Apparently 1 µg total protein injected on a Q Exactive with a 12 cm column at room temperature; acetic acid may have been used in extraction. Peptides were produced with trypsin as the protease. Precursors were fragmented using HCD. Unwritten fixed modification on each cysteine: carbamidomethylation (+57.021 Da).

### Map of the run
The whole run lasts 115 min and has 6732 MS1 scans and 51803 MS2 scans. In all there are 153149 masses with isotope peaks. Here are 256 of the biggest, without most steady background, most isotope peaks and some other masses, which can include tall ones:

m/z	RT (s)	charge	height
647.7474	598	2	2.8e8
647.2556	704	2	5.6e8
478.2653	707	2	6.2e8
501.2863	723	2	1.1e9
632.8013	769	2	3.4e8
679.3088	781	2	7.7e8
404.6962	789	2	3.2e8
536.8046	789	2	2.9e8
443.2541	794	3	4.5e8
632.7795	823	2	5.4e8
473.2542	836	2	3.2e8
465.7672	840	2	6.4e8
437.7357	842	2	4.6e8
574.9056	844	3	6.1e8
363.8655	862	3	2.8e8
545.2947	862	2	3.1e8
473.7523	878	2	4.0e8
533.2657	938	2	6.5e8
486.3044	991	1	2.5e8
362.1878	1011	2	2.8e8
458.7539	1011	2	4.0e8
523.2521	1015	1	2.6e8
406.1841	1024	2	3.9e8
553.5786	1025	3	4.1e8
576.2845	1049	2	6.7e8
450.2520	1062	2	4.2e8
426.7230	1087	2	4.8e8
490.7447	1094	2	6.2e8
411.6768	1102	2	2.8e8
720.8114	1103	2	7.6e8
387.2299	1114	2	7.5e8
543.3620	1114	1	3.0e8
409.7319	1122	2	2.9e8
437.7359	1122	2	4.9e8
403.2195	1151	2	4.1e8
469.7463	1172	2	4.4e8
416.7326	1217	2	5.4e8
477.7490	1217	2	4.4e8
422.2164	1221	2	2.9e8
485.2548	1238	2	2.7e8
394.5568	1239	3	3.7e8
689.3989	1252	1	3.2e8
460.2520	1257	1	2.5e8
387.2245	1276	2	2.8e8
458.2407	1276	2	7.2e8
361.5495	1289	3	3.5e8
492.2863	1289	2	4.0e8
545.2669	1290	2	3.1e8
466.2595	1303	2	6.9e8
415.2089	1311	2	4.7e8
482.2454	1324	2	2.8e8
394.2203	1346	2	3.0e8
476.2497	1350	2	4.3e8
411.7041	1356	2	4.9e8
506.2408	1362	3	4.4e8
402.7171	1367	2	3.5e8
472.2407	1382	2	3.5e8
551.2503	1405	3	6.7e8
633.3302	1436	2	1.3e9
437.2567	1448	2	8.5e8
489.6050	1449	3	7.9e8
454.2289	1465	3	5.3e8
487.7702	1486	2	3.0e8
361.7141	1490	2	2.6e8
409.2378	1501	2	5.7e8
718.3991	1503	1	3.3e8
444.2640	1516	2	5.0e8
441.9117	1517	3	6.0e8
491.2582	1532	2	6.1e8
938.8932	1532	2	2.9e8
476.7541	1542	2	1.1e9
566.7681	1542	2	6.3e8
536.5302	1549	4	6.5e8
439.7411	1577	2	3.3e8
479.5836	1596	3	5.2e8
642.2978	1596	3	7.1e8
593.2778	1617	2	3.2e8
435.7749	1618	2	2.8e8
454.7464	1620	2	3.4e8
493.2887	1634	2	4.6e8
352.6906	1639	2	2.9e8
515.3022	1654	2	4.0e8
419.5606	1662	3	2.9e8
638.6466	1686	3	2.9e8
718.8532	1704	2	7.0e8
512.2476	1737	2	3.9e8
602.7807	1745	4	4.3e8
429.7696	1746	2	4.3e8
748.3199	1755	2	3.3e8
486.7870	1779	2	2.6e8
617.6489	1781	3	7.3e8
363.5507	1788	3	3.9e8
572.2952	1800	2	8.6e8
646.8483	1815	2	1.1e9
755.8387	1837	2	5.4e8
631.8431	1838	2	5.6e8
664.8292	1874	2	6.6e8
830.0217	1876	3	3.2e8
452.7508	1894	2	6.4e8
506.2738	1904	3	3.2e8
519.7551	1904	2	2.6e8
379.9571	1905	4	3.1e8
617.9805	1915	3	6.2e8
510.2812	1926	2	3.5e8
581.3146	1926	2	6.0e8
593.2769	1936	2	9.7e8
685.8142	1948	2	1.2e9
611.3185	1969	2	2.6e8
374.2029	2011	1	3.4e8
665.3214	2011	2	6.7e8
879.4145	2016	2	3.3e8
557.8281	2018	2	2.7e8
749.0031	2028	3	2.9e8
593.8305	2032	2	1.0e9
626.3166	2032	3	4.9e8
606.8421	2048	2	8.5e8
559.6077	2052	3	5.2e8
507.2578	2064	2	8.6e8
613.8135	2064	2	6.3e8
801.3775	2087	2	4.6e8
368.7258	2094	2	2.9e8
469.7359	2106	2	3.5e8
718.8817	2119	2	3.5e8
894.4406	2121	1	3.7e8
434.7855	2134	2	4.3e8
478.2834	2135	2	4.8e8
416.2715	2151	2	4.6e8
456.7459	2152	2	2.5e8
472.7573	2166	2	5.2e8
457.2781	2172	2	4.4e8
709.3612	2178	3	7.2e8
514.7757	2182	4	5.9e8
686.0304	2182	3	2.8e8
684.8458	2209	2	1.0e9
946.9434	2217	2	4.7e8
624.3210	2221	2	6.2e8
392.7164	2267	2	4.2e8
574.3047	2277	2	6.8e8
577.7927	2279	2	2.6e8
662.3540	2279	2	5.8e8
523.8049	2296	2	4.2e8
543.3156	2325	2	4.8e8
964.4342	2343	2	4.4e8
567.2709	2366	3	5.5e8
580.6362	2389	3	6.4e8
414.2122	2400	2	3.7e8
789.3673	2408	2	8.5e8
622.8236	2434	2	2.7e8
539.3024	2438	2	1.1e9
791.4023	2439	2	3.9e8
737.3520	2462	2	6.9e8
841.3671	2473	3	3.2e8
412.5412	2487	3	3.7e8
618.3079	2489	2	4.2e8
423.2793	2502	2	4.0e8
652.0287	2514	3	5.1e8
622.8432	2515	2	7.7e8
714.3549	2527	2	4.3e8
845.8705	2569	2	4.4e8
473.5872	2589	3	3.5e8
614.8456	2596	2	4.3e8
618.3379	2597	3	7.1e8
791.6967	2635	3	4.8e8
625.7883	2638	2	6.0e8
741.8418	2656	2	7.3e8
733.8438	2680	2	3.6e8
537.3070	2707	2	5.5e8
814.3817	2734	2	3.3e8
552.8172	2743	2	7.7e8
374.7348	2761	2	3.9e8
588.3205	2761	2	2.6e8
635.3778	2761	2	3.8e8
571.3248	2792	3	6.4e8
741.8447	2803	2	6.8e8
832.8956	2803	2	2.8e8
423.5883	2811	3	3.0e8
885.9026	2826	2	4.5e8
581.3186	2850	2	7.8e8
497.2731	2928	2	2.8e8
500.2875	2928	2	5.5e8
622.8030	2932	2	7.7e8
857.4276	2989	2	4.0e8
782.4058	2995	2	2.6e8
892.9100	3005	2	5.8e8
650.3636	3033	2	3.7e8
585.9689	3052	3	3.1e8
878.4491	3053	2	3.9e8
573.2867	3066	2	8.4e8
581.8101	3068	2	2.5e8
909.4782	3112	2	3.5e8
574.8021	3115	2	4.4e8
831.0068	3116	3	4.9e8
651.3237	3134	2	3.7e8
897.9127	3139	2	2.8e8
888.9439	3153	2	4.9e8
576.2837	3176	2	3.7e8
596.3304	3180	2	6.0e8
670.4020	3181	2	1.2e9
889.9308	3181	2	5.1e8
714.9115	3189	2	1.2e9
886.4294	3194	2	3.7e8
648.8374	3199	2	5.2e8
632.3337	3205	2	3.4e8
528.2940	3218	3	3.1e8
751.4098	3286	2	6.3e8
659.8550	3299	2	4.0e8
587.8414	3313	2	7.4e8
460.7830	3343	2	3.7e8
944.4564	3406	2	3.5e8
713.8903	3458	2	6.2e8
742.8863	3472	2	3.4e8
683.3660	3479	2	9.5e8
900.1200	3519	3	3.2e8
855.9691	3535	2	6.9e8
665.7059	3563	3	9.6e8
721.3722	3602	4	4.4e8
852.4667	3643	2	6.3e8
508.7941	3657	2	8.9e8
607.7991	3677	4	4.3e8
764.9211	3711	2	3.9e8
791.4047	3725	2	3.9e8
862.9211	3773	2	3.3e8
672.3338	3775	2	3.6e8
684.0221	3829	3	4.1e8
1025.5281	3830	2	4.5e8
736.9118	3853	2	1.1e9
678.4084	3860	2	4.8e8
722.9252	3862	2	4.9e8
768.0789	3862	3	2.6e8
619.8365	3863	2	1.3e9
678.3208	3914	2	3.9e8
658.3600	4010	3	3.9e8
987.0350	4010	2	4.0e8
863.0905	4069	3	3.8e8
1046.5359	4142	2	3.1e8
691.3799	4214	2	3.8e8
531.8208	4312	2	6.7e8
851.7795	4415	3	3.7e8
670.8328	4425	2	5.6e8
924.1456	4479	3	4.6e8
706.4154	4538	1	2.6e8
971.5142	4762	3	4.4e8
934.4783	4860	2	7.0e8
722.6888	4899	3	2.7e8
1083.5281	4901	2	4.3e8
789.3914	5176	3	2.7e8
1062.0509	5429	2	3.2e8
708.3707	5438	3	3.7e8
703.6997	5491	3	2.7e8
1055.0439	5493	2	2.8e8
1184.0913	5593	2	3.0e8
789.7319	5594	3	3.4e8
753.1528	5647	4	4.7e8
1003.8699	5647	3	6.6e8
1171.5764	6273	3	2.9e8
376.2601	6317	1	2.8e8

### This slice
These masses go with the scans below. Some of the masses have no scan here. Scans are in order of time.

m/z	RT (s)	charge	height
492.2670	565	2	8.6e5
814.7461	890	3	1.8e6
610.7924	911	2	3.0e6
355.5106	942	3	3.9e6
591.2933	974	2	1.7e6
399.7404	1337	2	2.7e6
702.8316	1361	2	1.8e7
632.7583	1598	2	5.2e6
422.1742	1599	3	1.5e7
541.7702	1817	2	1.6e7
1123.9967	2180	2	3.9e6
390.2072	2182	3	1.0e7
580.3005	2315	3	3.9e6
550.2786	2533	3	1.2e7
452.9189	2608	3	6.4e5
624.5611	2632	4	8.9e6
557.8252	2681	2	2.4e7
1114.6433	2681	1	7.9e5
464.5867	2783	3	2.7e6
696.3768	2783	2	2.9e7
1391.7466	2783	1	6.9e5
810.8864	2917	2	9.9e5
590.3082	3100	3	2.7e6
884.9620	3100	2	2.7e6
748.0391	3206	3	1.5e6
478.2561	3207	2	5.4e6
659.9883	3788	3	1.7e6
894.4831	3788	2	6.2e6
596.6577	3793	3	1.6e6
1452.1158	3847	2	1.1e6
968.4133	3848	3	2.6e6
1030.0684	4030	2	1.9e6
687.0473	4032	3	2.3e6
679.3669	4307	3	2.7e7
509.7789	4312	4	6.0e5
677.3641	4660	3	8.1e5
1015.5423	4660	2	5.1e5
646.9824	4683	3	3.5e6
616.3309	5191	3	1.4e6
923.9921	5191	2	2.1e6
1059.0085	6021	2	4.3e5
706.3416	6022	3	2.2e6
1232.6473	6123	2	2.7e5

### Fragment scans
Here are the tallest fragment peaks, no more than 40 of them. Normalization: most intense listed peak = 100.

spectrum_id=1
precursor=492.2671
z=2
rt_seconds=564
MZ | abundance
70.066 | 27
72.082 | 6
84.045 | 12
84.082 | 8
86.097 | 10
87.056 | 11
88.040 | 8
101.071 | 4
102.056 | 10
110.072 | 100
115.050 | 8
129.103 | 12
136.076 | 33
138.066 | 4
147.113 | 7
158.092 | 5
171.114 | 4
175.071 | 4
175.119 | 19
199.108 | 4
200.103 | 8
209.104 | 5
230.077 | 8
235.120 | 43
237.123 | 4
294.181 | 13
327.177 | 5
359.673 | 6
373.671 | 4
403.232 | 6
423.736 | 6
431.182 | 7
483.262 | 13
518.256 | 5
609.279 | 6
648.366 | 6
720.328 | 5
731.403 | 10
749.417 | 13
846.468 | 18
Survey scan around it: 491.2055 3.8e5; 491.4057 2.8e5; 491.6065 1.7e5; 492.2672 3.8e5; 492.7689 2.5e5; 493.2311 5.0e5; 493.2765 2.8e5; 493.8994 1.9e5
Interpretation: HPTLATSTR
Match confidence: firm
Also possible: none
Interpreted peaks: immonium P (70.066); immonium L/I (86.097); immonium H (110.072); y1-NH3 (158.092); PT-CO internal (171.114); y1 (175.119); PT internal (199.108); b2 (235.120); y8(2+) (423.736); precursor-H2O(2+) (483.262); y5-NH3 (518.256); y6 (648.366); y7-H2O (731.403); y7 (749.417); y8 (846.468)

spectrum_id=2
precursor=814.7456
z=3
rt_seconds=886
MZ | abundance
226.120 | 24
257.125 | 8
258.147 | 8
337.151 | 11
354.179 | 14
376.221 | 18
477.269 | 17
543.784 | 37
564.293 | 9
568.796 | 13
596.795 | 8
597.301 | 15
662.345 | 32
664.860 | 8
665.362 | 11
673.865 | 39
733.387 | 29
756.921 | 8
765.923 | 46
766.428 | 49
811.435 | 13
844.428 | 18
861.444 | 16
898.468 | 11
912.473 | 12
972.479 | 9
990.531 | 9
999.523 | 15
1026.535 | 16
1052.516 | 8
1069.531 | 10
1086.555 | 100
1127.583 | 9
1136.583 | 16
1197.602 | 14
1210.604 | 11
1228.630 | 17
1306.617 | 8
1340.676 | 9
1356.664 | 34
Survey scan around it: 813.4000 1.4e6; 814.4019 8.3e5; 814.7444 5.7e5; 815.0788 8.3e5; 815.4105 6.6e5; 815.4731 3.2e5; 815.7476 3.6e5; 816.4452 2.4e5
Interpretation: KPPSLNSSTNTTQPQQAGQTTQK
Match confidence: firm
Also possible: none
Interpreted peaks: QP internal (226.120); QQ internal (257.125); y2-NH3 (258.147); QPQ internal (354.179); y3 (376.221); y4 (477.269); y10(2+) (543.784); b11(2+) (564.293); y6 (662.345); y7 (733.387); b8 (811.435); y8-NH3 (844.428); y8 (861.444); b9 (912.473); y9-NH3 (972.479); b10 (1026.535); y10-NH3 (1069.531); y10 (1086.555); b11 (1127.583); y11-NH3 (1197.602); b12-H2O (1210.604); b12 (1228.630); b13 (1356.664)

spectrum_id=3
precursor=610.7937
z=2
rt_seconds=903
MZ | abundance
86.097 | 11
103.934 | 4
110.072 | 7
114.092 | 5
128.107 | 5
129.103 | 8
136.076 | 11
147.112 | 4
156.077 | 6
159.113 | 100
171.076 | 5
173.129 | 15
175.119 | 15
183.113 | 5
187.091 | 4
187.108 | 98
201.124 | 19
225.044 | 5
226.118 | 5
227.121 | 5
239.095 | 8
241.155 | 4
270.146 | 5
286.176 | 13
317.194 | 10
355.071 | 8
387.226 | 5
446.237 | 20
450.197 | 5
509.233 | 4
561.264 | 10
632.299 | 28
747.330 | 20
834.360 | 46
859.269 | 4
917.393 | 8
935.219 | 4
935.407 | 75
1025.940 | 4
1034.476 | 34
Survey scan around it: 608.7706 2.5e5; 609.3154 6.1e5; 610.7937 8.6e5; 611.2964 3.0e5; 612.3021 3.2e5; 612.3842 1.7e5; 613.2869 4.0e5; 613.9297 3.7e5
Interpretation: SVVTSDADEAAR
Match confidence: firm
Also possible: none
Interpreted peaks: a2 (159.113); VT-CO internal (173.129); y1 (175.119); VT-H2O internal (183.113); b2 (187.108); VT internal (201.124); b3 (286.176); y3 (317.194); b4 (387.226); y4 (446.237); y10-NH3(2+) (509.233); y5 (561.264); y6 (632.299); y7 (747.330); y8 (834.360); y9-H2O (917.393); y9 (935.407); y10 (1034.476)

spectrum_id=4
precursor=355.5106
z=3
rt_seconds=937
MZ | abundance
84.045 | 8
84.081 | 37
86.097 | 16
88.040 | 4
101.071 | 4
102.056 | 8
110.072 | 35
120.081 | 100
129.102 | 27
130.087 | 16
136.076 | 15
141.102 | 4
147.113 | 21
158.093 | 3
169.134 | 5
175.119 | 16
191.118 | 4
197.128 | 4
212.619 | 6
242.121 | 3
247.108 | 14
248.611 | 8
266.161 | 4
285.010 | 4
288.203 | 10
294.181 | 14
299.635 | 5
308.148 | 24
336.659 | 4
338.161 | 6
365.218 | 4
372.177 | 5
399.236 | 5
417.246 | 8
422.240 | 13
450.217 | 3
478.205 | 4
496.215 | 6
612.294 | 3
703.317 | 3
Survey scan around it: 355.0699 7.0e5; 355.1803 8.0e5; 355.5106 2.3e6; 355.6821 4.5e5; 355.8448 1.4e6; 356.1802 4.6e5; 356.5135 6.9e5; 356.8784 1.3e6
Interpretation: HKDDFGAFK
Match confidence: firm
Also possible: none
Interpreted peaks: immonium K-NH3 (84.081); immonium D (88.040); immonium H (110.072); immonium F (120.081); y1-H2O (129.102); y1-NH3 (130.087); y1 (147.113); b4(2+) (248.611); b2 (266.161); y2 (294.181); y3 (365.218); y4 (422.240); b4-H2O (478.205); b4 (496.215)

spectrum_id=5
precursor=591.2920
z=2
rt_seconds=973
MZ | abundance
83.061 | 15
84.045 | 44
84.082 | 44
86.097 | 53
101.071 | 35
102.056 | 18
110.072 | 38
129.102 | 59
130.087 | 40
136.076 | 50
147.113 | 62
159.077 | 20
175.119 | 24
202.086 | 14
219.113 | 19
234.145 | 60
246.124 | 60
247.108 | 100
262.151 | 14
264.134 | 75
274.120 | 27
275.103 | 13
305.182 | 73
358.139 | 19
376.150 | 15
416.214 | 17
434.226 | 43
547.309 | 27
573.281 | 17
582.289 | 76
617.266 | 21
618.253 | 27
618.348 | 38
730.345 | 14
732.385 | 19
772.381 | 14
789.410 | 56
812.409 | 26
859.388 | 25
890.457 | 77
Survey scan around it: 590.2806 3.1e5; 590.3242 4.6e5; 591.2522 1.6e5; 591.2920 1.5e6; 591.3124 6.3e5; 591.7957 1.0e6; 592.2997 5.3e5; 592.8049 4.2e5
Interpretation: QYTGNALEASK
Match confidence: firm
Also possible: none
Interpreted peaks: immonium E-H2O (84.045); immonium K-NH3 (84.082); immonium L/I (86.097); a1 (101.071); immonium E (102.056); y1-H2O (129.102); y1-NH3 (130.087); immonium Y (136.076); y1 (147.113); TG internal (159.077); y2 (234.145); a2 (264.134); b2-H2O (274.120); b2-NH3 (275.103); y3 (305.182); b3-NH3 (376.150); y4-H2O (416.214); y4 (434.226); y5 (547.309); precursor-H2O(2+) (582.289); b6-H2O (617.266); b6-NH3 (618.253); y6 (618.348); y7 (732.385); y8-NH3 (772.381); y8 (789.410); b8-H2O (859.388); y9 (890.457)

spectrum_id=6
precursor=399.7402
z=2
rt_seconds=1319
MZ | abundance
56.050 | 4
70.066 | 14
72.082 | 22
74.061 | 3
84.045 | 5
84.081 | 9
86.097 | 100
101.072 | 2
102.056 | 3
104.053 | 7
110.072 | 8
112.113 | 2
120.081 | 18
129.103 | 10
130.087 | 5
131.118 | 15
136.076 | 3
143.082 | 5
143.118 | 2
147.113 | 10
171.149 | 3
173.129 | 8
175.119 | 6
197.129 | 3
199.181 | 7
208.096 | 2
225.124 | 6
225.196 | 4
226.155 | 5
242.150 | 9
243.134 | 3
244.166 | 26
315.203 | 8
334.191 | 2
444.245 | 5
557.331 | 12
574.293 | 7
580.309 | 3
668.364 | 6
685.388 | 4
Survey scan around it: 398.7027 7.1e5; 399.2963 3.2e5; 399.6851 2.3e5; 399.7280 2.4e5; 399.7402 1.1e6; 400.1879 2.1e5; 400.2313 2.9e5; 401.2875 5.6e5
Interpretation: LQIEAPK
Match confidence: firm
Also possible: none
Interpreted peaks: immonium P (70.066); immonium E-H2O (84.045); immonium K-NH3 (84.081); immonium L/I (86.097); immonium Q (101.072); immonium E (102.056); y1-H2O (129.103); y1-NH3 (130.087); y1 (147.113); b2-NH3 (225.124); y2-H2O (226.155); b2 (242.150); IE internal (243.134); y2 (244.166); y3 (315.203); y6-H2O(2+) (334.191); y4 (444.245); y5 (557.331); y6-NH3 (668.364); y6 (685.388)

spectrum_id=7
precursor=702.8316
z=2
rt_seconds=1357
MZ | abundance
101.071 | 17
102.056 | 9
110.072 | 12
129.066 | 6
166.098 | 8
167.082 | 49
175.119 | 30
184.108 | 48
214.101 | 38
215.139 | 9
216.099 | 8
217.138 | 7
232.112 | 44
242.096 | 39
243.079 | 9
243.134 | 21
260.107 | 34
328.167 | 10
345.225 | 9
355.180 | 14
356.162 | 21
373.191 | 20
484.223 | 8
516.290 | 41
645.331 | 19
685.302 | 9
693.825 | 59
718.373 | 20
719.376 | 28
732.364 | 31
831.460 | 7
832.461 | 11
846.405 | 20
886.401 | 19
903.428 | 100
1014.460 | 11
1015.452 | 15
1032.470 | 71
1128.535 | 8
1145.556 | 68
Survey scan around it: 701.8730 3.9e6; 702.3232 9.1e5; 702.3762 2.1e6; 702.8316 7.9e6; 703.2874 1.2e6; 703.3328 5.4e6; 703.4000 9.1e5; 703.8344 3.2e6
Interpretation: QMLEGNSEGNGLR
Match confidence: firm
Also possible: none
Interpreted peaks: a1 (101.071); immonium E (102.056); y1 (175.119); LE-CO internal (215.139); a2 (232.112); b2-H2O (242.096); b2-NH3 (243.079); LE internal (243.134); b2 (260.107); y3 (345.225); b3-H2O (355.180); b3-NH3 (356.162); b3 (373.191); b4-H2O (484.223); y5 (516.290); y6 (645.331); precursor-H2O(2+) (693.825); y7 (732.364); y8 (846.405); y9-NH3 (886.401); y9 (903.428); y10-H2O (1014.460); y10-NH3 (1015.452); y10 (1032.470); y11-NH3 (1128.535); y11 (1145.556)

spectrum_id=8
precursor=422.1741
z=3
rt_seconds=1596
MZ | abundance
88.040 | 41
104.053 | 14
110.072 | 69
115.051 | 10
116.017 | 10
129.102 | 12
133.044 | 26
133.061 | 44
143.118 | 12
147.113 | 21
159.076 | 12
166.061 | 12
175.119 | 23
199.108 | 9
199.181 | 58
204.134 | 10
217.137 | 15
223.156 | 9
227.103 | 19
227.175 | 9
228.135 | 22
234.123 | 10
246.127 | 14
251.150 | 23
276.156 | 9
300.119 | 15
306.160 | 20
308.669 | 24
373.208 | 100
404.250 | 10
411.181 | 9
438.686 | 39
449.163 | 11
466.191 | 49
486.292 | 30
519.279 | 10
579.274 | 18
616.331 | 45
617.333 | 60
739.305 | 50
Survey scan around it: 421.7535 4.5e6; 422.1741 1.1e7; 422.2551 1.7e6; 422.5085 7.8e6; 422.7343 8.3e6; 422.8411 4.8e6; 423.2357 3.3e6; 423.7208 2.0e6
Interpretation: DCLHCICMR
Match confidence: firm
Also possible: none
Interpreted peaks: a1 (88.040); immonium M (104.053); immonium H (110.072); immonium C(cam) (133.044); y1 (175.119); y2 (306.160); CLH internal (411.181); y6(2+) (438.686); y3-NH3 (449.163); y3 (466.191); y4 (579.274); y5 (739.305)

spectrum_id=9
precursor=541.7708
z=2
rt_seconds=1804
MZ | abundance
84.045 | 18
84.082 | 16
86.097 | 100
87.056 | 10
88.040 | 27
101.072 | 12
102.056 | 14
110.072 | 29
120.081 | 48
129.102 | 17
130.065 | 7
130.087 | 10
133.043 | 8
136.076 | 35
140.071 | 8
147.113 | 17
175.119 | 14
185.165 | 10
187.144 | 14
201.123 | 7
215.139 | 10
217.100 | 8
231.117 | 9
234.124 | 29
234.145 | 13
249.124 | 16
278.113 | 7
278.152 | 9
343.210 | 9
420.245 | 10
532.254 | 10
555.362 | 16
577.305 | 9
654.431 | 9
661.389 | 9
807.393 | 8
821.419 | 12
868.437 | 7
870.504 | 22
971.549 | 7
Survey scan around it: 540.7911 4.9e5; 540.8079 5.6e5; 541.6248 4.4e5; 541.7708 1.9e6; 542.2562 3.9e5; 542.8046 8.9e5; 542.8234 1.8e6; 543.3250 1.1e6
Interpretation: NFCLQSVSK
Match confidence: firm
Also possible: none
Interpreted peaks: immonium Q-NH3 (84.045); immonium K-NH3 (84.082); immonium L/I (86.097); a1 (87.056); immonium Q (101.072); immonium F (120.081); y1-H2O (129.102); y1-NH3 (130.087); immonium C(cam) (133.043); y1 (147.113); a2 (234.124); y2 (234.145); y4 (420.245); y6 (661.389); y7 (821.419)

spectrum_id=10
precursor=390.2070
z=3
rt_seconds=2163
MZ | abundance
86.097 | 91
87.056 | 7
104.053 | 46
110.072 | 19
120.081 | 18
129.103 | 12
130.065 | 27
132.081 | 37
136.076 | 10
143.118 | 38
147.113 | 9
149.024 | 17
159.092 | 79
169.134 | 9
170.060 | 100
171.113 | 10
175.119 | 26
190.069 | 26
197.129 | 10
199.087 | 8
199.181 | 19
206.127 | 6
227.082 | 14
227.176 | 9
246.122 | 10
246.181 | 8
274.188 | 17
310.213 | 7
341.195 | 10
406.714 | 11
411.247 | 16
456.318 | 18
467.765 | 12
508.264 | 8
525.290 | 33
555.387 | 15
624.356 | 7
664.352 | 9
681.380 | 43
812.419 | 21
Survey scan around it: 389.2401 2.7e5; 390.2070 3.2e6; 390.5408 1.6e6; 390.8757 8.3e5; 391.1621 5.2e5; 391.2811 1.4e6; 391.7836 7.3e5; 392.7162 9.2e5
Interpretation: WGLMGVNHVR
Match confidence: firm
Also possible: none
Interpreted peaks: immonium L/I (86.097); immonium N (87.056); immonium M (104.053); immonium H (110.072); GL-CO internal (143.118); immonium W (159.092); GL internal (171.113); y1 (175.119); y3(2+) (206.127); y2 (274.188); y6(2+) (341.195); y7(2+) (406.714); y3 (411.247); y4-NH3 (508.264); y4 (525.290); y5 (624.356); y6-NH3 (664.352); y6 (681.380); y7 (812.419)

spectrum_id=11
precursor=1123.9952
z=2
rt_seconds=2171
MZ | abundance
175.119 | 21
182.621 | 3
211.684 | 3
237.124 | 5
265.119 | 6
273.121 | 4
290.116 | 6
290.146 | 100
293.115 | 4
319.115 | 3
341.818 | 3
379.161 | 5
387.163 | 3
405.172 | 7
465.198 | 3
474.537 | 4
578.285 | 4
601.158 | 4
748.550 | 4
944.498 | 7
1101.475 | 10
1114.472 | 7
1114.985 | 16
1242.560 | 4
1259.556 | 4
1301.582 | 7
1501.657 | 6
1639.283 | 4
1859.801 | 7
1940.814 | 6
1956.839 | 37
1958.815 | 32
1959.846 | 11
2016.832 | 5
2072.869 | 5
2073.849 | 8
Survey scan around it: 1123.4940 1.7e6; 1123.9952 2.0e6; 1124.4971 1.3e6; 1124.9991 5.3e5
Interpretation: no confident match

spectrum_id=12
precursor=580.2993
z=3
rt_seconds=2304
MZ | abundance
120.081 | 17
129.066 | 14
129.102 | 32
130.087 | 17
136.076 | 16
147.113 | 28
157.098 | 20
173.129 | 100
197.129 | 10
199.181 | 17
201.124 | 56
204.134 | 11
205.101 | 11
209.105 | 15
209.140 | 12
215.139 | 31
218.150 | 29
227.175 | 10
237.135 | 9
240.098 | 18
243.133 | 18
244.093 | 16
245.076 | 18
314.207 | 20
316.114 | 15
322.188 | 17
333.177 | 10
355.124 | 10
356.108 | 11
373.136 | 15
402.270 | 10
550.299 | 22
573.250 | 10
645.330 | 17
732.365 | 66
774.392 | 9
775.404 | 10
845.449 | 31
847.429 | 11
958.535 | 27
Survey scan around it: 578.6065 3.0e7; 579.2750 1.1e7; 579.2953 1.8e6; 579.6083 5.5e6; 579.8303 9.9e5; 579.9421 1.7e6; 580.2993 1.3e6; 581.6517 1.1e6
Interpretation: LEQLGLAHEEIMNNK
Match confidence: tentative
Also possible: none
Interpreted peaks: y1-H2O (129.102); y1-NH3 (130.087); y1 (147.113); a2 (215.139); b2 (243.133); b8-NH3 (845.449)

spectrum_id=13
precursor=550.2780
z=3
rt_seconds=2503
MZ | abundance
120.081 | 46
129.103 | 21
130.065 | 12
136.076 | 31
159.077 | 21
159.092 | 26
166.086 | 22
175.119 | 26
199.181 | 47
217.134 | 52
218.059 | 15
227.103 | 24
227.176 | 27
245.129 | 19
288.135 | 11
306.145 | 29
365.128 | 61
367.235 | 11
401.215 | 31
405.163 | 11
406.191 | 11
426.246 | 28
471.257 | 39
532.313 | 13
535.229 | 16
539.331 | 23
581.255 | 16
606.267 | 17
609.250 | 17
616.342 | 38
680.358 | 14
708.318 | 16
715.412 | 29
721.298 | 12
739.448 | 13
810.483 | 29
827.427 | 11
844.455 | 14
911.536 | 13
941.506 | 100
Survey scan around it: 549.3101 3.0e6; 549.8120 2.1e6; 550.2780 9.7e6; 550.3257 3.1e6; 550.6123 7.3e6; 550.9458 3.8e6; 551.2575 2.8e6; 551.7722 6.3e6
Interpretation: none found

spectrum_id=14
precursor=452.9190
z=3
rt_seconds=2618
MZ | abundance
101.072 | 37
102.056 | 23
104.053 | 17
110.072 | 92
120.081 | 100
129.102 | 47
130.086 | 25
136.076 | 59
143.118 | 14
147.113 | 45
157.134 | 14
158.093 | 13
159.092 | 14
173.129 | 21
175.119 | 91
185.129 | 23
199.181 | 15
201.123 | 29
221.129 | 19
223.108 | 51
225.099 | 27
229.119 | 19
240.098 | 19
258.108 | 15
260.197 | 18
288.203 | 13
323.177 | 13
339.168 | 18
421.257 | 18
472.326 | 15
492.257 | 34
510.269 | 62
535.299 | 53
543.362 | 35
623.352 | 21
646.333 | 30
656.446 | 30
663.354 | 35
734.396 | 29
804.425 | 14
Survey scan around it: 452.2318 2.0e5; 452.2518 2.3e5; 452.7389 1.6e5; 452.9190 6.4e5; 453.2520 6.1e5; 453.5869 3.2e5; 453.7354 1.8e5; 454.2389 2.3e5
Interpretation: HSLTALAQNFVR
Match confidence: firm
Also possible: none
Interpreted peaks: immonium Q (101.072); immonium H (110.072); immonium F (120.081); AL-CO internal (157.134); y1-NH3 (158.093); SL-CO internal (173.129); y1 (175.119); AL internal (185.129); SL internal (201.123); b2 (225.099); y3 (421.257); b5-H2O (492.257); b5 (510.269); y4 (535.299); b6 (623.352); y5-NH3 (646.333); y5 (663.354); y6 (734.396)

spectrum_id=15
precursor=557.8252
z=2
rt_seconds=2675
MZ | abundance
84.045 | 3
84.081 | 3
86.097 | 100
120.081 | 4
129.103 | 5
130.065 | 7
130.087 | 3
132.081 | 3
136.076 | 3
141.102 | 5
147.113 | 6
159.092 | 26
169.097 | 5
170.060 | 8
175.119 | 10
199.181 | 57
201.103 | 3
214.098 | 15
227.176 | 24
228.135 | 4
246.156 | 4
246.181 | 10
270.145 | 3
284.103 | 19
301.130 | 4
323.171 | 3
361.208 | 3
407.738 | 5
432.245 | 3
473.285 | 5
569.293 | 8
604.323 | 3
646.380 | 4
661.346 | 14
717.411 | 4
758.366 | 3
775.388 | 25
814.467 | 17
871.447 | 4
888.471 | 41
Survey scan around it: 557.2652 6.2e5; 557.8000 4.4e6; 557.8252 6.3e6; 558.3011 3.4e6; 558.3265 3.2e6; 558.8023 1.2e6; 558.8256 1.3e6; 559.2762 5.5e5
Interpretation: LILNGMNIAR
Match confidence: firm
Also possible: none
Interpreted peaks: immonium L/I (86.097); y1 (175.119); a2 (199.181); b2 (227.176); LN internal (228.135); y2 (246.156); y4 (473.285); y5 (604.323); y6 (661.346); y7-NH3 (758.366); y7 (775.388); y8-NH3 (871.447); y8 (888.471)
Probable co-eluting peptide: WNPATLADVK/2 at m/z 557.80, with y1 (147.113); y2 (246.181); b2 (301.130); y3 (361.208); y4 (432.245); y6 (646.380); y7 (717.411); y8 (814.467)

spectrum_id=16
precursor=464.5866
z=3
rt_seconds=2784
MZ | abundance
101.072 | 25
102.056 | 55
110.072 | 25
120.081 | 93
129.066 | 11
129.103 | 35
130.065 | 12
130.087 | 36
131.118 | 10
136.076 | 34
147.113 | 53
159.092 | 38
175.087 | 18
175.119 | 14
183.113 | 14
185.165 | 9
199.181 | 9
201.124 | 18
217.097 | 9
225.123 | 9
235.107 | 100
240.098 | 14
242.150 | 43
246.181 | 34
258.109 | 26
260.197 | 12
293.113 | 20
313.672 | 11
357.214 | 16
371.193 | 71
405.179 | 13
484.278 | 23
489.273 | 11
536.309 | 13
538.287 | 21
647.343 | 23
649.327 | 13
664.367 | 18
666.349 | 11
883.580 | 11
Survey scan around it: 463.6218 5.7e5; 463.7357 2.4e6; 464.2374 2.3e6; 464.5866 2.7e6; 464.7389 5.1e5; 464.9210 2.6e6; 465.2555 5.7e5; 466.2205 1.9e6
Interpretation: IQELLEQYEVK
Match confidence: firm
Also possible: none
Interpreted peaks: immonium Q (101.072); immonium E (102.056); y1-H2O (129.103); y1-NH3 (130.087); immonium Y (136.076); y1 (147.113); b2-NH3 (225.123); b2 (242.150); y2 (246.181); y3-H2O (357.214); b3 (371.193); b4 (484.278); y4 (538.287); y5 (666.349)

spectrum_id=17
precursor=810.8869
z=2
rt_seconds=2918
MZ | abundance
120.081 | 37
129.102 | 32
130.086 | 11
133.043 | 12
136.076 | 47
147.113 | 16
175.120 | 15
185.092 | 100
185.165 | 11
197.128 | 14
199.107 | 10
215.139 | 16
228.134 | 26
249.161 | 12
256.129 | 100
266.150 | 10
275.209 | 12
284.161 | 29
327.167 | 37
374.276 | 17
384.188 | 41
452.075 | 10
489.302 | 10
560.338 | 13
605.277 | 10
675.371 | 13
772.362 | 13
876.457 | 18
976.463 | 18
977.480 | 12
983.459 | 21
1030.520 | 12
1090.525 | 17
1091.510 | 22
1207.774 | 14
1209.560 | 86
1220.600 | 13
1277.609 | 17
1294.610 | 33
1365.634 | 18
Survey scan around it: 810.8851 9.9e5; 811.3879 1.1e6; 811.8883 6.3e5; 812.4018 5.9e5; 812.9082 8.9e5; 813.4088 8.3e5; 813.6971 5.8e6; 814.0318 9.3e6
Interpretation: (+42.01)-AAAAGFNWDDADVKK
Match confidence: firm
Also possible: none
Interpreted peaks: immonium F (120.081); y1-H2O (129.102); y1-NH3 (130.086); y1 (147.113); b2 (185.092); a3 (228.134); b3 (256.129); y2 (275.209); b4 (327.167); y3 (374.276); b5 (384.188); y4 (489.302); y5 (560.338); y6 (675.371); y8 (976.463); y9 (1090.525); y11 (1294.610); y12 (1365.634)

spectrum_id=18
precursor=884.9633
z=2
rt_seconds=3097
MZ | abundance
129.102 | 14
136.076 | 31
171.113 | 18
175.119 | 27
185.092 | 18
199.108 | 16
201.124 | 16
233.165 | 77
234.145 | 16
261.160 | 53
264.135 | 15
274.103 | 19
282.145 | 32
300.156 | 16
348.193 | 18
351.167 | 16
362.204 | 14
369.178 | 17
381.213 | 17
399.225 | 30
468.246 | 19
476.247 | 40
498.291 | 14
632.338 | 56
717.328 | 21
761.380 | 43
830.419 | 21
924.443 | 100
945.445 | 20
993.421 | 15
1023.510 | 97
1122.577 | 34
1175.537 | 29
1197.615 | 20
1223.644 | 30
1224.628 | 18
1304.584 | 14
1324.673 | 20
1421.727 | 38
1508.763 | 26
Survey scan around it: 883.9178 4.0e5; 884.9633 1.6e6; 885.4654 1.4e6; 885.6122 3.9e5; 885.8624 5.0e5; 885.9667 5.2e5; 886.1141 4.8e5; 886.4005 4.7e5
Interpretation: FLSPTTVVYEGVNQSK
Match confidence: firm
Also possible: none
Interpreted peaks: y1-H2O (129.102); immonium Y (136.076); PT-CO internal (171.113); SP internal (185.092); PT internal (199.108); LS internal (201.124); a2 (233.165); y2 (234.145); b2 (261.160); PTT-H2O internal (282.145); PTT internal (300.156); b3 (348.193); y3 (362.204); LSPT internal (399.225); y4 (476.247); PTTVV internal (498.291); y6 (632.338); y7 (761.380); y8 (924.443); y9 (1023.510); y10 (1122.577); y12 (1324.673); y13 (1421.727); y14 (1508.763)

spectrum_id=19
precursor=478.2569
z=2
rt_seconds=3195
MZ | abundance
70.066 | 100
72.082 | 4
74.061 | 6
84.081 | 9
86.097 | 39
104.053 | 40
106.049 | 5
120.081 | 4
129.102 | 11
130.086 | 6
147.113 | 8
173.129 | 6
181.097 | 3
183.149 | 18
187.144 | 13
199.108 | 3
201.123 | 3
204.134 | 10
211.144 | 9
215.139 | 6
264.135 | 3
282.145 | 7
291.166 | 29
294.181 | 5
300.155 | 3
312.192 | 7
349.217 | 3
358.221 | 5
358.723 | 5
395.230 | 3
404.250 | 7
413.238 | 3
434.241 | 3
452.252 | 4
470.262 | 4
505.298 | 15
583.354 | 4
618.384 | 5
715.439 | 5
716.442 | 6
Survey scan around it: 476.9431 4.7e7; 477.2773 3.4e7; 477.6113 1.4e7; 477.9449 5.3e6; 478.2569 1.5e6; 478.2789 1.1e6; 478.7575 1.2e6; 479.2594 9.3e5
Interpretation: LTNFFWK
Match confidence: good
Also possible: none
Interpreted peaks: immonium T (74.061); immonium K-NH3 (84.081); immonium L/I (86.097); immonium F (120.081); y1-H2O (129.102); y1-NH3 (130.086); y1 (147.113); a2 (187.144); b2 (215.139)
Probable co-eluting peptide: IPTTIGMPLTISGK/3 at m/z 476.94, with y2 (204.134); b2 (211.144); y3 (291.166); b3 (312.192); y4 (404.250); b4 (413.238); y5 (505.298); y6 (618.384); y7 (715.439)

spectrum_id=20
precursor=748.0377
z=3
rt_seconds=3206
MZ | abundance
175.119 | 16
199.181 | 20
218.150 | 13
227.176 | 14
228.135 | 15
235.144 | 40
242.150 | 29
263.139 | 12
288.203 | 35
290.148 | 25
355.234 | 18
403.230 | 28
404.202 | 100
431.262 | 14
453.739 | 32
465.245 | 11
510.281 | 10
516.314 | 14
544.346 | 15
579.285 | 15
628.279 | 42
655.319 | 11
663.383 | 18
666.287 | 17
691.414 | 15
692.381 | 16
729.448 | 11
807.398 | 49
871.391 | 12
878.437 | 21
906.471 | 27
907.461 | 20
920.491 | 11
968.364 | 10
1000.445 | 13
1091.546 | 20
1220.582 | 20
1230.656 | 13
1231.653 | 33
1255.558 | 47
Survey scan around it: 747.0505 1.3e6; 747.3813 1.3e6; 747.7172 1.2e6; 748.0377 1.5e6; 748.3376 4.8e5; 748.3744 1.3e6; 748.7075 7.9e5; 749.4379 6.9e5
Interpretation: LLQYLQIDPGTESEHDDLR
Match confidence: firm
Also possible: none
Interpreted peaks: y1 (175.119); a2 (199.181); b2 (227.176); y2 (288.203); b3 (355.234); y3 (403.230); y11(2+) (628.279); y5 (655.319); y7 (871.391); y11 (1255.558)

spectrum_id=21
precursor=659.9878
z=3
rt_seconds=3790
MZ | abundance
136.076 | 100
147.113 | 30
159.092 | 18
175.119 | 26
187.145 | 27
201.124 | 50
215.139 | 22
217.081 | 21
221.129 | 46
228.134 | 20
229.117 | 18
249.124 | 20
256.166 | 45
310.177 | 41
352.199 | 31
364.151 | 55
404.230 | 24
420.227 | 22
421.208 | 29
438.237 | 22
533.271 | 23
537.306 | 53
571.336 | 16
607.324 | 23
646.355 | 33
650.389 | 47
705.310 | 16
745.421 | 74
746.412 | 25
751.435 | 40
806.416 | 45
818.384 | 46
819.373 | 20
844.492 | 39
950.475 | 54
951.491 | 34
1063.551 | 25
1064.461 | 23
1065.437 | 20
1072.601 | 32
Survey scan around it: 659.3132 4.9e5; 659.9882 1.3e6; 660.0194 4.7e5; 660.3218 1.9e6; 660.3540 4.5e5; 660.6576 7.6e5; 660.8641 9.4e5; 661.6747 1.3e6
Interpretation: ITHFGFDMDYTLVQYK
Match confidence: firm
Also possible: none
Interpreted peaks: immonium Y (136.076); y1 (147.113); a2 (187.145); b2 (215.139); y2 (310.177); b3 (352.199); y3-H2O (420.227); y3-NH3 (421.208); y3 (438.237); y4 (537.306); y5 (650.389); y6 (751.435); b7 (818.384); b9 (1064.461)
Probable co-eluting peptide: TFDLVVLTDAAR/2 at m/z 660.86, with y1 (175.119); b2 (249.124); b3 (364.151); y5 (533.271); y6 (646.355); y7 (745.421); y8 (844.492); y10 (1072.601)

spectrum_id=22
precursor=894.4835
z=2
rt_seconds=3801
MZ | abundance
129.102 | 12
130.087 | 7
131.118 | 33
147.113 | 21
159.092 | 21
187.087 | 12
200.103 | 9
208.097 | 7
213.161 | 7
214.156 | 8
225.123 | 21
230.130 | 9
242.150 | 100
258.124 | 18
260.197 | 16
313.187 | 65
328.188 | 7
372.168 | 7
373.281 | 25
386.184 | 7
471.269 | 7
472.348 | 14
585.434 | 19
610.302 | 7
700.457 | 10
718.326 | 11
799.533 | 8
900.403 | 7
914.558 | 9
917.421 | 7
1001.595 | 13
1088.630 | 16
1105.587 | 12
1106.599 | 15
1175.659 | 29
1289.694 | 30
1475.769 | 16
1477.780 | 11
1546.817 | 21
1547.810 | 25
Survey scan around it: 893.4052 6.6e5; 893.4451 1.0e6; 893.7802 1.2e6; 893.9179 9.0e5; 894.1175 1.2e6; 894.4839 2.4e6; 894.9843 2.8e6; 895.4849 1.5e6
Interpretation: LQAWNSSSDVDLVILK
Match confidence: firm
Also possible: none
Interpreted peaks: y1-H2O (129.102); y1-NH3 (130.087); y1 (147.113); immonium W (159.092); QA internal (200.103); LV internal (213.161); a2 (214.156); b2-NH3 (225.123); AW-CO internal (230.130); b2 (242.150); AW internal (258.124); y2 (260.197); b3 (313.187); VDL internal (328.188); AWN internal (372.168); y3 (373.281); QAW internal (386.184); y4 (472.348); y5 (585.434); y6 (700.457); y7 (799.533); y8 (914.558); y9 (1001.595); y10 (1088.630); y11 (1175.659); y12 (1289.694); y13 (1475.769); y14 (1546.817); y14 13C (1547.810)

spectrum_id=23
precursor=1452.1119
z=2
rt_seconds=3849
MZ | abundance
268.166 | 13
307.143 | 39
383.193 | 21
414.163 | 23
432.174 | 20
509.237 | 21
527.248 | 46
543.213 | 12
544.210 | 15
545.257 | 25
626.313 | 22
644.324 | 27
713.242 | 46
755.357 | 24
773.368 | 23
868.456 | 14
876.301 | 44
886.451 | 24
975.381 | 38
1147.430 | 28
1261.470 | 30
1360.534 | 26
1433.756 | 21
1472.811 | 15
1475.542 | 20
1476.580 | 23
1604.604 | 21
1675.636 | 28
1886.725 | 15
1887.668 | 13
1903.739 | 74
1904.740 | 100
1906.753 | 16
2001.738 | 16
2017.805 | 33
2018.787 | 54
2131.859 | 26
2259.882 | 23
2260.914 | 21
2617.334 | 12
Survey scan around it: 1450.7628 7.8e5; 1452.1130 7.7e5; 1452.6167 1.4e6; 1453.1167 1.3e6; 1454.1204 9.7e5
Interpretation: GSDATLVEINPMAEDVNGDVYCMDCK
Match confidence: firm
Also possible: none
Interpreted peaks: y2 (307.143); b5-H2O (414.163); b5 (432.174); b6-H2O (527.248); PMAED internal (544.210); b6 (545.257); b7-H2O (626.313); b7 (644.324); y5 (713.242); b8-H2O (755.357); b8 (773.368); b9-H2O (868.456); y6 (876.301); b9 (886.451); y7 (975.381); y9 (1147.430); y10 (1261.470); y11 (1360.534); y12 (1475.542); y13 (1604.604); y14 (1675.636); y16-NH3 (1886.725); y16 (1903.739); y16 13C (1904.740); y17 (2017.805); y19 (2259.882)

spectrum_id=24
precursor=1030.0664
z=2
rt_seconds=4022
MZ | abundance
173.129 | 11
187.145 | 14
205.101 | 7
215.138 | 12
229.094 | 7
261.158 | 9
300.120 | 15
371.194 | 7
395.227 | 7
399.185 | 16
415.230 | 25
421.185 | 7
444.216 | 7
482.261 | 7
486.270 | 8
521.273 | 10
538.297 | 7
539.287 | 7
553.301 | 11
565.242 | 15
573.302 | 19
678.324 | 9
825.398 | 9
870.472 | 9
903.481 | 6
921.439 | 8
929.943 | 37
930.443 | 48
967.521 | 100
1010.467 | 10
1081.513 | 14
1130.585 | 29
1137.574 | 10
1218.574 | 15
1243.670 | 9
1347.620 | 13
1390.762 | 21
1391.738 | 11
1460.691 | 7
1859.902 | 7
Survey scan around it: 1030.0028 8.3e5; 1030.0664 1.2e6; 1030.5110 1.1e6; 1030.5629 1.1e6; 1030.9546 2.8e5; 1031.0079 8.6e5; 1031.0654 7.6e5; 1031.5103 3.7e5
Interpretation: TILNGGIFLYPPTVSAPNGK
Match confidence: good
Also possible: none
Interpreted peaks: a2 (187.145); b2 (215.138); NGG internal (229.094); PPTV internal (395.227); y4 (415.230); b5-NH3 (482.261); y5 (486.270); FLYP internal (521.273); b6-H2O (538.297); b6-NH3 (539.287); PPTVSA internal (553.301); y6 (573.302); y9 (870.472); y10 (967.521); y11 (1130.585); y12 (1243.670); y13 (1390.762)
Probable co-eluting peptide: SIPSDVIEHANAFLGSCGGK/2 at m/z 1030.01, with y3 (261.158); y4 (421.185); y6 (565.242); y7 (678.324); y8 (825.398); y10 (1010.467); y11 (1081.513); y12 (1218.574); y13 (1347.620); y14 (1460.691)

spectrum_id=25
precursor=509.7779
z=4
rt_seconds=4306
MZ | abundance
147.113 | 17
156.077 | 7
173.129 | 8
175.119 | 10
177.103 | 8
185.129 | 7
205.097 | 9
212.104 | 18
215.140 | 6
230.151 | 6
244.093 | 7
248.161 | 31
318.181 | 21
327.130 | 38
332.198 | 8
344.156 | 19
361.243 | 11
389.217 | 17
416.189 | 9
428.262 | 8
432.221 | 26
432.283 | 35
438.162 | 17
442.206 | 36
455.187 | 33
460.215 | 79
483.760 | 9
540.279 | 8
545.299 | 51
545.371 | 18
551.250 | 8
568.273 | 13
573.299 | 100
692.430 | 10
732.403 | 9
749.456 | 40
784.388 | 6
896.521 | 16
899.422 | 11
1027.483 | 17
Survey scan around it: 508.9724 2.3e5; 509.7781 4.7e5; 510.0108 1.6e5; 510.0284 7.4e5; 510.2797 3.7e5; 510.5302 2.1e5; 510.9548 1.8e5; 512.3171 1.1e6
Interpretation: RDTSLPNDQLFGFLAITK
Match confidence: firm
Also possible: none
Interpreted peaks: y1 (147.113); FG-CO internal (177.103); LA internal (185.129); FG internal (205.097); PN internal (212.104); IT internal (215.140); y2-H2O (230.151); DQ internal (244.093); y2 (248.161); LFG internal (318.181); PND internal (327.130); FLA internal (332.198); y3 (361.243); QLF internal (389.217); a4 (432.221); y4 (432.283); b4-H2O (442.206); PNDQ internal (455.187); b4 (460.215); y5 (545.371); PNDQL internal (568.273); b5 (573.299); y6 (692.430); y13(2+) (732.403); y7 (749.456); b7 (784.388); y8 (896.521); b8 (899.422); b9 (1027.483)

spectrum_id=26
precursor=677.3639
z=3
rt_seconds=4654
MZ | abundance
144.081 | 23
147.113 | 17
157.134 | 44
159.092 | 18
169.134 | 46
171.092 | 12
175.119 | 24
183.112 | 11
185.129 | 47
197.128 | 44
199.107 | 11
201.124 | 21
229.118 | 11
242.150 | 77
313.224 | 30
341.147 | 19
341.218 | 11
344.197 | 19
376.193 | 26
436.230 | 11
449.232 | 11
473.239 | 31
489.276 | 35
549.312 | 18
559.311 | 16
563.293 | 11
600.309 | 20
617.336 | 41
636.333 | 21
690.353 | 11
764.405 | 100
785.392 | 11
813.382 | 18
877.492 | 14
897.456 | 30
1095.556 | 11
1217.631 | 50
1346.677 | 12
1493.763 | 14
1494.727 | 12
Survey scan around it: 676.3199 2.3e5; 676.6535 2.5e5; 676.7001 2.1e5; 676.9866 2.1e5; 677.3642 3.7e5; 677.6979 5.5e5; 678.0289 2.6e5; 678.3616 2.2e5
Interpretation: ALGVPVFEPNEIFQLSNR
Match confidence: firm
Also possible: none
Interpreted peaks: a2 (157.134); VP-CO internal (169.134); y1 (175.119); LS-H2O internal (183.112); b2 (185.129); VP internal (197.128); LS internal (201.124); b3 (242.150); a4 (313.224); EPN internal (341.147); b4 (341.218); PVF internal (344.197); y3 (376.193); PVFE internal (473.239); y4 (489.276); y5-NH3 (600.309); y5 (617.336); y6 (764.405); y7 (877.492); y10 (1217.631); y11 (1346.677)

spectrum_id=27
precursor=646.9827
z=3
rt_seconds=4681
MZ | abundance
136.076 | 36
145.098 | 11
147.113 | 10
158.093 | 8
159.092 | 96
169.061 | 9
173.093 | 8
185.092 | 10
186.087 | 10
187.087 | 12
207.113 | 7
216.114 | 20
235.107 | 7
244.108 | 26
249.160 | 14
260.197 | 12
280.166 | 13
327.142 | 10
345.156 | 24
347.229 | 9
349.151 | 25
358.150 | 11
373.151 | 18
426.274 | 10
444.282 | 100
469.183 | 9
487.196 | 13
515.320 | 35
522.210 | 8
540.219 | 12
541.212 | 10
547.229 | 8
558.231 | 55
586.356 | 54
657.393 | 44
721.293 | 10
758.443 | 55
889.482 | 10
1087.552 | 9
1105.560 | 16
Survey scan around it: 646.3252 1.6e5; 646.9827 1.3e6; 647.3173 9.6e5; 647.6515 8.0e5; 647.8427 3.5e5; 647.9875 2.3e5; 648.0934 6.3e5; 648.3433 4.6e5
Interpretation: (+42.01)-SGWNAYIDTMTAAAPSIK
Match confidence: firm
Also possible: none
Interpreted peaks: immonium Y (136.076); TA-CO internal (145.098); y1 (147.113); NA-CO internal (158.093); immonium W (159.092); b2-H2O (169.061); TA internal (173.093); PS internal (185.092); NA internal (186.087); AY-CO internal (207.113); GW-CO internal (216.114); AY internal (235.107); GW internal (244.108); y5-H2O(2+) (249.160); y2 (260.197); a3 (345.156); y3 (347.229); NAY internal (349.151); GWN internal (358.150); b3 (373.151); y4-H2O (426.274); y4 (444.282); b4-H2O (469.183); b4 (487.196); y5 (515.320); b5-H2O (540.219); b5 (558.231); y6 (586.356); y7 (657.393); b6 (721.293); y8 (758.443); y9 (889.482); y11-H2O (1087.552); y11 (1105.560)

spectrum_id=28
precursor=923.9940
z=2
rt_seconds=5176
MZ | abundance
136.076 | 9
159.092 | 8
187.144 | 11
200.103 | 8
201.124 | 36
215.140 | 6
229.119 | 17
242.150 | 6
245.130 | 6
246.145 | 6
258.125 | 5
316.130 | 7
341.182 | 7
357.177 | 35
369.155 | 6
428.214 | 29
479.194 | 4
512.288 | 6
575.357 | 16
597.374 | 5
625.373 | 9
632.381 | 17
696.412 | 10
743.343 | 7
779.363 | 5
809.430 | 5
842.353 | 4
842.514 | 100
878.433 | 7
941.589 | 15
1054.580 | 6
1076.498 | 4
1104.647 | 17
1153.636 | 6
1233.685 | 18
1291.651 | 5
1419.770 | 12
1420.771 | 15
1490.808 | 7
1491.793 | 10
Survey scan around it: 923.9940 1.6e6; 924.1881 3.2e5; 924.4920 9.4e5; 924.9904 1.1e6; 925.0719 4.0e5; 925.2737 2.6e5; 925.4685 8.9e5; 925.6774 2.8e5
Interpretation: DIQAWEYVPLGPFLAK
Match confidence: firm
Also possible: none
Interpreted peaks: immonium Y (136.076); immonium W (159.092); QA internal (200.103); a2 (201.124); b2 (229.119); IQ internal (242.150); PF internal (245.130); AW internal (258.125); WE internal (316.130); b3 (357.177); b4 (428.214); WEY internal (479.194); PLGPF internal (512.288); y5 (575.357); PLGPFL internal (625.373); y6 (632.381); b6 (743.343); y8 (842.514); y9 (941.589); y10 (1104.647); y11 (1233.685); y12 (1419.770); y12 13C (1420.771); y13 (1490.808)

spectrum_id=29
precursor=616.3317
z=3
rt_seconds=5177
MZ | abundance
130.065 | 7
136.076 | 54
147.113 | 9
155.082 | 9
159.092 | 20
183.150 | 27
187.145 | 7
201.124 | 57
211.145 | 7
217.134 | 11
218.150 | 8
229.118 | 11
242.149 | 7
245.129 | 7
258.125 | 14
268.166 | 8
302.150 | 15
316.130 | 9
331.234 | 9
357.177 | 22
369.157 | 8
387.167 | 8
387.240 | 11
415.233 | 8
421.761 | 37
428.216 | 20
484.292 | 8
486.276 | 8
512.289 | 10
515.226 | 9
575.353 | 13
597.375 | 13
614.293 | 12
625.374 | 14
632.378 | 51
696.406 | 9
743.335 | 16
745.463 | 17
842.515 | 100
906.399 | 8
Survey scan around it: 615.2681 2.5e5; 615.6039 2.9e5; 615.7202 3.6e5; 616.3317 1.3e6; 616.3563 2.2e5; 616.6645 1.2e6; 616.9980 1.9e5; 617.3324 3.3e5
The same neutral mass as scan 28, at another charge and at about the same time. Recurring here: that scan's b2, b3, b4, b6, y5, y6 and y8.
Interpretation: DIQAWEYVPLGPFLAK
Match confidence: firm
Also possible: none
Interpreted peaks: immonium Y (136.076); y1 (147.113); GP internal (155.082); immonium W (159.092); PL-CO internal (183.150); a2 (201.124); PL internal (211.145); PF-CO internal (217.134); y2 (218.150); b2 (229.118); IQ internal (242.149); PF internal (245.129); AW internal (258.125); PLG internal (268.166); GPF internal (302.150); WE internal (316.130); y3 (331.234); b3 (357.177); AWE-H2O internal (369.157); AWE internal (387.167); LGPF internal (415.233); y8(2+) (421.761); b4 (428.216); PLGPF internal (512.289); QAWE internal (515.226); y5 (575.353); b5 (614.293); PLGPFL internal (625.374); y6 (632.378); b6 (743.335); y7 (745.463); y8 (842.515); b7 (906.399)

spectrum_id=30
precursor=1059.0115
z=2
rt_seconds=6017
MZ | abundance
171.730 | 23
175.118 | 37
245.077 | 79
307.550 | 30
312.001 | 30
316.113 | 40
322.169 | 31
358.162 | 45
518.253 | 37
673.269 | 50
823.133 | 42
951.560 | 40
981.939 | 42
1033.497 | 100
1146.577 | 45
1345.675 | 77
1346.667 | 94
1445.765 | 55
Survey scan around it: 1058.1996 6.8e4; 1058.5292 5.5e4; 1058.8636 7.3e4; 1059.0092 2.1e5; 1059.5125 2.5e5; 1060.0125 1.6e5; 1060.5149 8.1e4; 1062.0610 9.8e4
Interpretation: DEIDEAVAQLSEWLQQDK
Match confidence: good
Also possible: none
Interpreted peaks: b2 (245.077); DEA internal (316.113); b3 (358.162); y4 (518.253); b6 (673.269); y8 (1033.497); y9 (1146.577); y11 (1345.675); y11 13C (1346.667)

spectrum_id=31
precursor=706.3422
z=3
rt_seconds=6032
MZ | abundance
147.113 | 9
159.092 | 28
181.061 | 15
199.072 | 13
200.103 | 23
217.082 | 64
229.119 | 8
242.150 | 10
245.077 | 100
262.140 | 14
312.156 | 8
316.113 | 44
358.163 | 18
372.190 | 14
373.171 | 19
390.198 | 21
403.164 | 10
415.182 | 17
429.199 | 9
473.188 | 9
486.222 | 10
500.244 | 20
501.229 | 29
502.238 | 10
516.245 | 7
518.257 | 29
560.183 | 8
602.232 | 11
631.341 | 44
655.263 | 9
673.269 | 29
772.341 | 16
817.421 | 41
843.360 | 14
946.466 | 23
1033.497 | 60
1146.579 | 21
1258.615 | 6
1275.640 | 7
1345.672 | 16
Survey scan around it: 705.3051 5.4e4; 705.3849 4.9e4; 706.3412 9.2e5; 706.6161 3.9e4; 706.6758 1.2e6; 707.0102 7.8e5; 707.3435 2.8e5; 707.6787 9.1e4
The same neutral mass as scan 30, in a different charge state and at about the same time. Recurring here: that scan's b2, b3, b6, y4, y8, y9 and y11.
Interpretation: DEIDEAVAQLSEWLQQDK
Match confidence: firm
Also possible: none
Interpreted peaks: y1 (147.113); immonium W (159.092); AQ internal (200.103); a2 (217.082); ID internal (229.119); QL internal (242.150); b2 (245.077); y2 (262.140); DEA internal (316.113); b3 (358.163); y3-H2O (372.190); y3-NH3 (373.171); y3 (390.198); SEW internal (403.164); DEAV internal (415.182); IDEA internal (429.199); b4 (473.188); y4-H2O (500.244); y4-NH3 (501.229); LSEW internal (516.245); y4 (518.257); b5 (602.232); y5 (631.341); b6-H2O (655.263); b6 (673.269); b7 (772.341); y6 (817.421); y7 (946.466); y8 (1033.497); y9 (1146.579); y11 (1345.672)

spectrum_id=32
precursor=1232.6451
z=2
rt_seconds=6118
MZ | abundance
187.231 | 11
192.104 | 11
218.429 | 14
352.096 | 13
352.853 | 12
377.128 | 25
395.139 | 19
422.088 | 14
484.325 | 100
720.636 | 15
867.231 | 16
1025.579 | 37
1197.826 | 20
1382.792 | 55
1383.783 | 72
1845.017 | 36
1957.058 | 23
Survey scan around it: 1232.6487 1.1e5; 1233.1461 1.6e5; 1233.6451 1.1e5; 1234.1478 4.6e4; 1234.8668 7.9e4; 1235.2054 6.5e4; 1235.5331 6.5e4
Interpretation: FCSILGADFAPFLPVVMDPVLR
Match confidence: tentative
Also possible: none
Interpreted peaks: b3-H2O (377.128); b3 (395.139); y4 (484.325); y9 (1025.579); y12 (1382.792); y12 13C (1383.783); y18 (1957.058)

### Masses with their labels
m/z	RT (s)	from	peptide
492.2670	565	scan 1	HPTLATSTR
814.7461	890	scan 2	KPPSLNSSTNTTQPQQAGQTTQK
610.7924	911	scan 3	SVVTSDADEAAR
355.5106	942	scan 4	HKDDFGAFK
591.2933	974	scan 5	QYTGNALEASK
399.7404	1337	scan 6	LQIEAPK
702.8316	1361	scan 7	QMLEGNSEGNGLR
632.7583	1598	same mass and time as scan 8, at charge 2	DCLHCICMR
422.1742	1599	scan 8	DCLHCICMR
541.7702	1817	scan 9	NFCLQSVSK
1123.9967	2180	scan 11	unknown
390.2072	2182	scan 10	WGLMGVNHVR
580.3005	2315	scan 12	LEQLGLAHEEIMNNK (uncertain)
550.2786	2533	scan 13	unknown
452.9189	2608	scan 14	HSLTALAQNFVR
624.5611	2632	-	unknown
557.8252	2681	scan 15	LILNGMNIAR
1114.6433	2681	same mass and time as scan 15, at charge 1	LILNGMNIAR
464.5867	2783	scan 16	IQELLEQYEVK
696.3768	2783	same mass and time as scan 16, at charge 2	IQELLEQYEVK
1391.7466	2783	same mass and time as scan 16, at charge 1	IQELLEQYEVK
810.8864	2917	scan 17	(+42.01)-AAAAGFNWDDADVKK
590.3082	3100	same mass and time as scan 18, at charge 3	FLSPTTVVYEGVNQSK
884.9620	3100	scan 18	FLSPTTVVYEGVNQSK
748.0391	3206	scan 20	LLQYLQIDPGTESEHDDLR
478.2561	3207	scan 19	LTNFFWK
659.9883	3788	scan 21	ITHFGFDMDYTLVQYK
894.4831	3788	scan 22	LQAWNSSSDVDLVILK
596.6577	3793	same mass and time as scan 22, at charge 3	LQAWNSSSDVDLVILK
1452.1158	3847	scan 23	GSDATLVEINPMAEDVNGDVYCMDCK
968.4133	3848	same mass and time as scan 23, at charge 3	GSDATLVEINPMAEDVNGDVYCMDCK
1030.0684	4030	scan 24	TILNGGIFLYPPTVSAPNGK
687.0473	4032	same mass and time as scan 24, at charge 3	TILNGGIFLYPPTVSAPNGK
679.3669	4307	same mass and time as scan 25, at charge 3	RDTSLPNDQLFGFLAITK
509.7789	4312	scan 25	RDTSLPNDQLFGFLAITK
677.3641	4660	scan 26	ALGVPVFEPNEIFQLSNR
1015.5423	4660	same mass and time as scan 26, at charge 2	ALGVPVFEPNEIFQLSNR
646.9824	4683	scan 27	(+42.01)-SGWNAYIDTMTAAAPSIK
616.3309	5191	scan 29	DIQAWEYVPLGPFLAK
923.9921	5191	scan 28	DIQAWEYVPLGPFLAK
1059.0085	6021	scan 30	DEIDEAVAQLSEWLQQDK
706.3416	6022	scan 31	DEIDEAVAQLSEWLQQDK
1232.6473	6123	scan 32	FCSILGADFAPFLPVVMDPVLR (uncertain)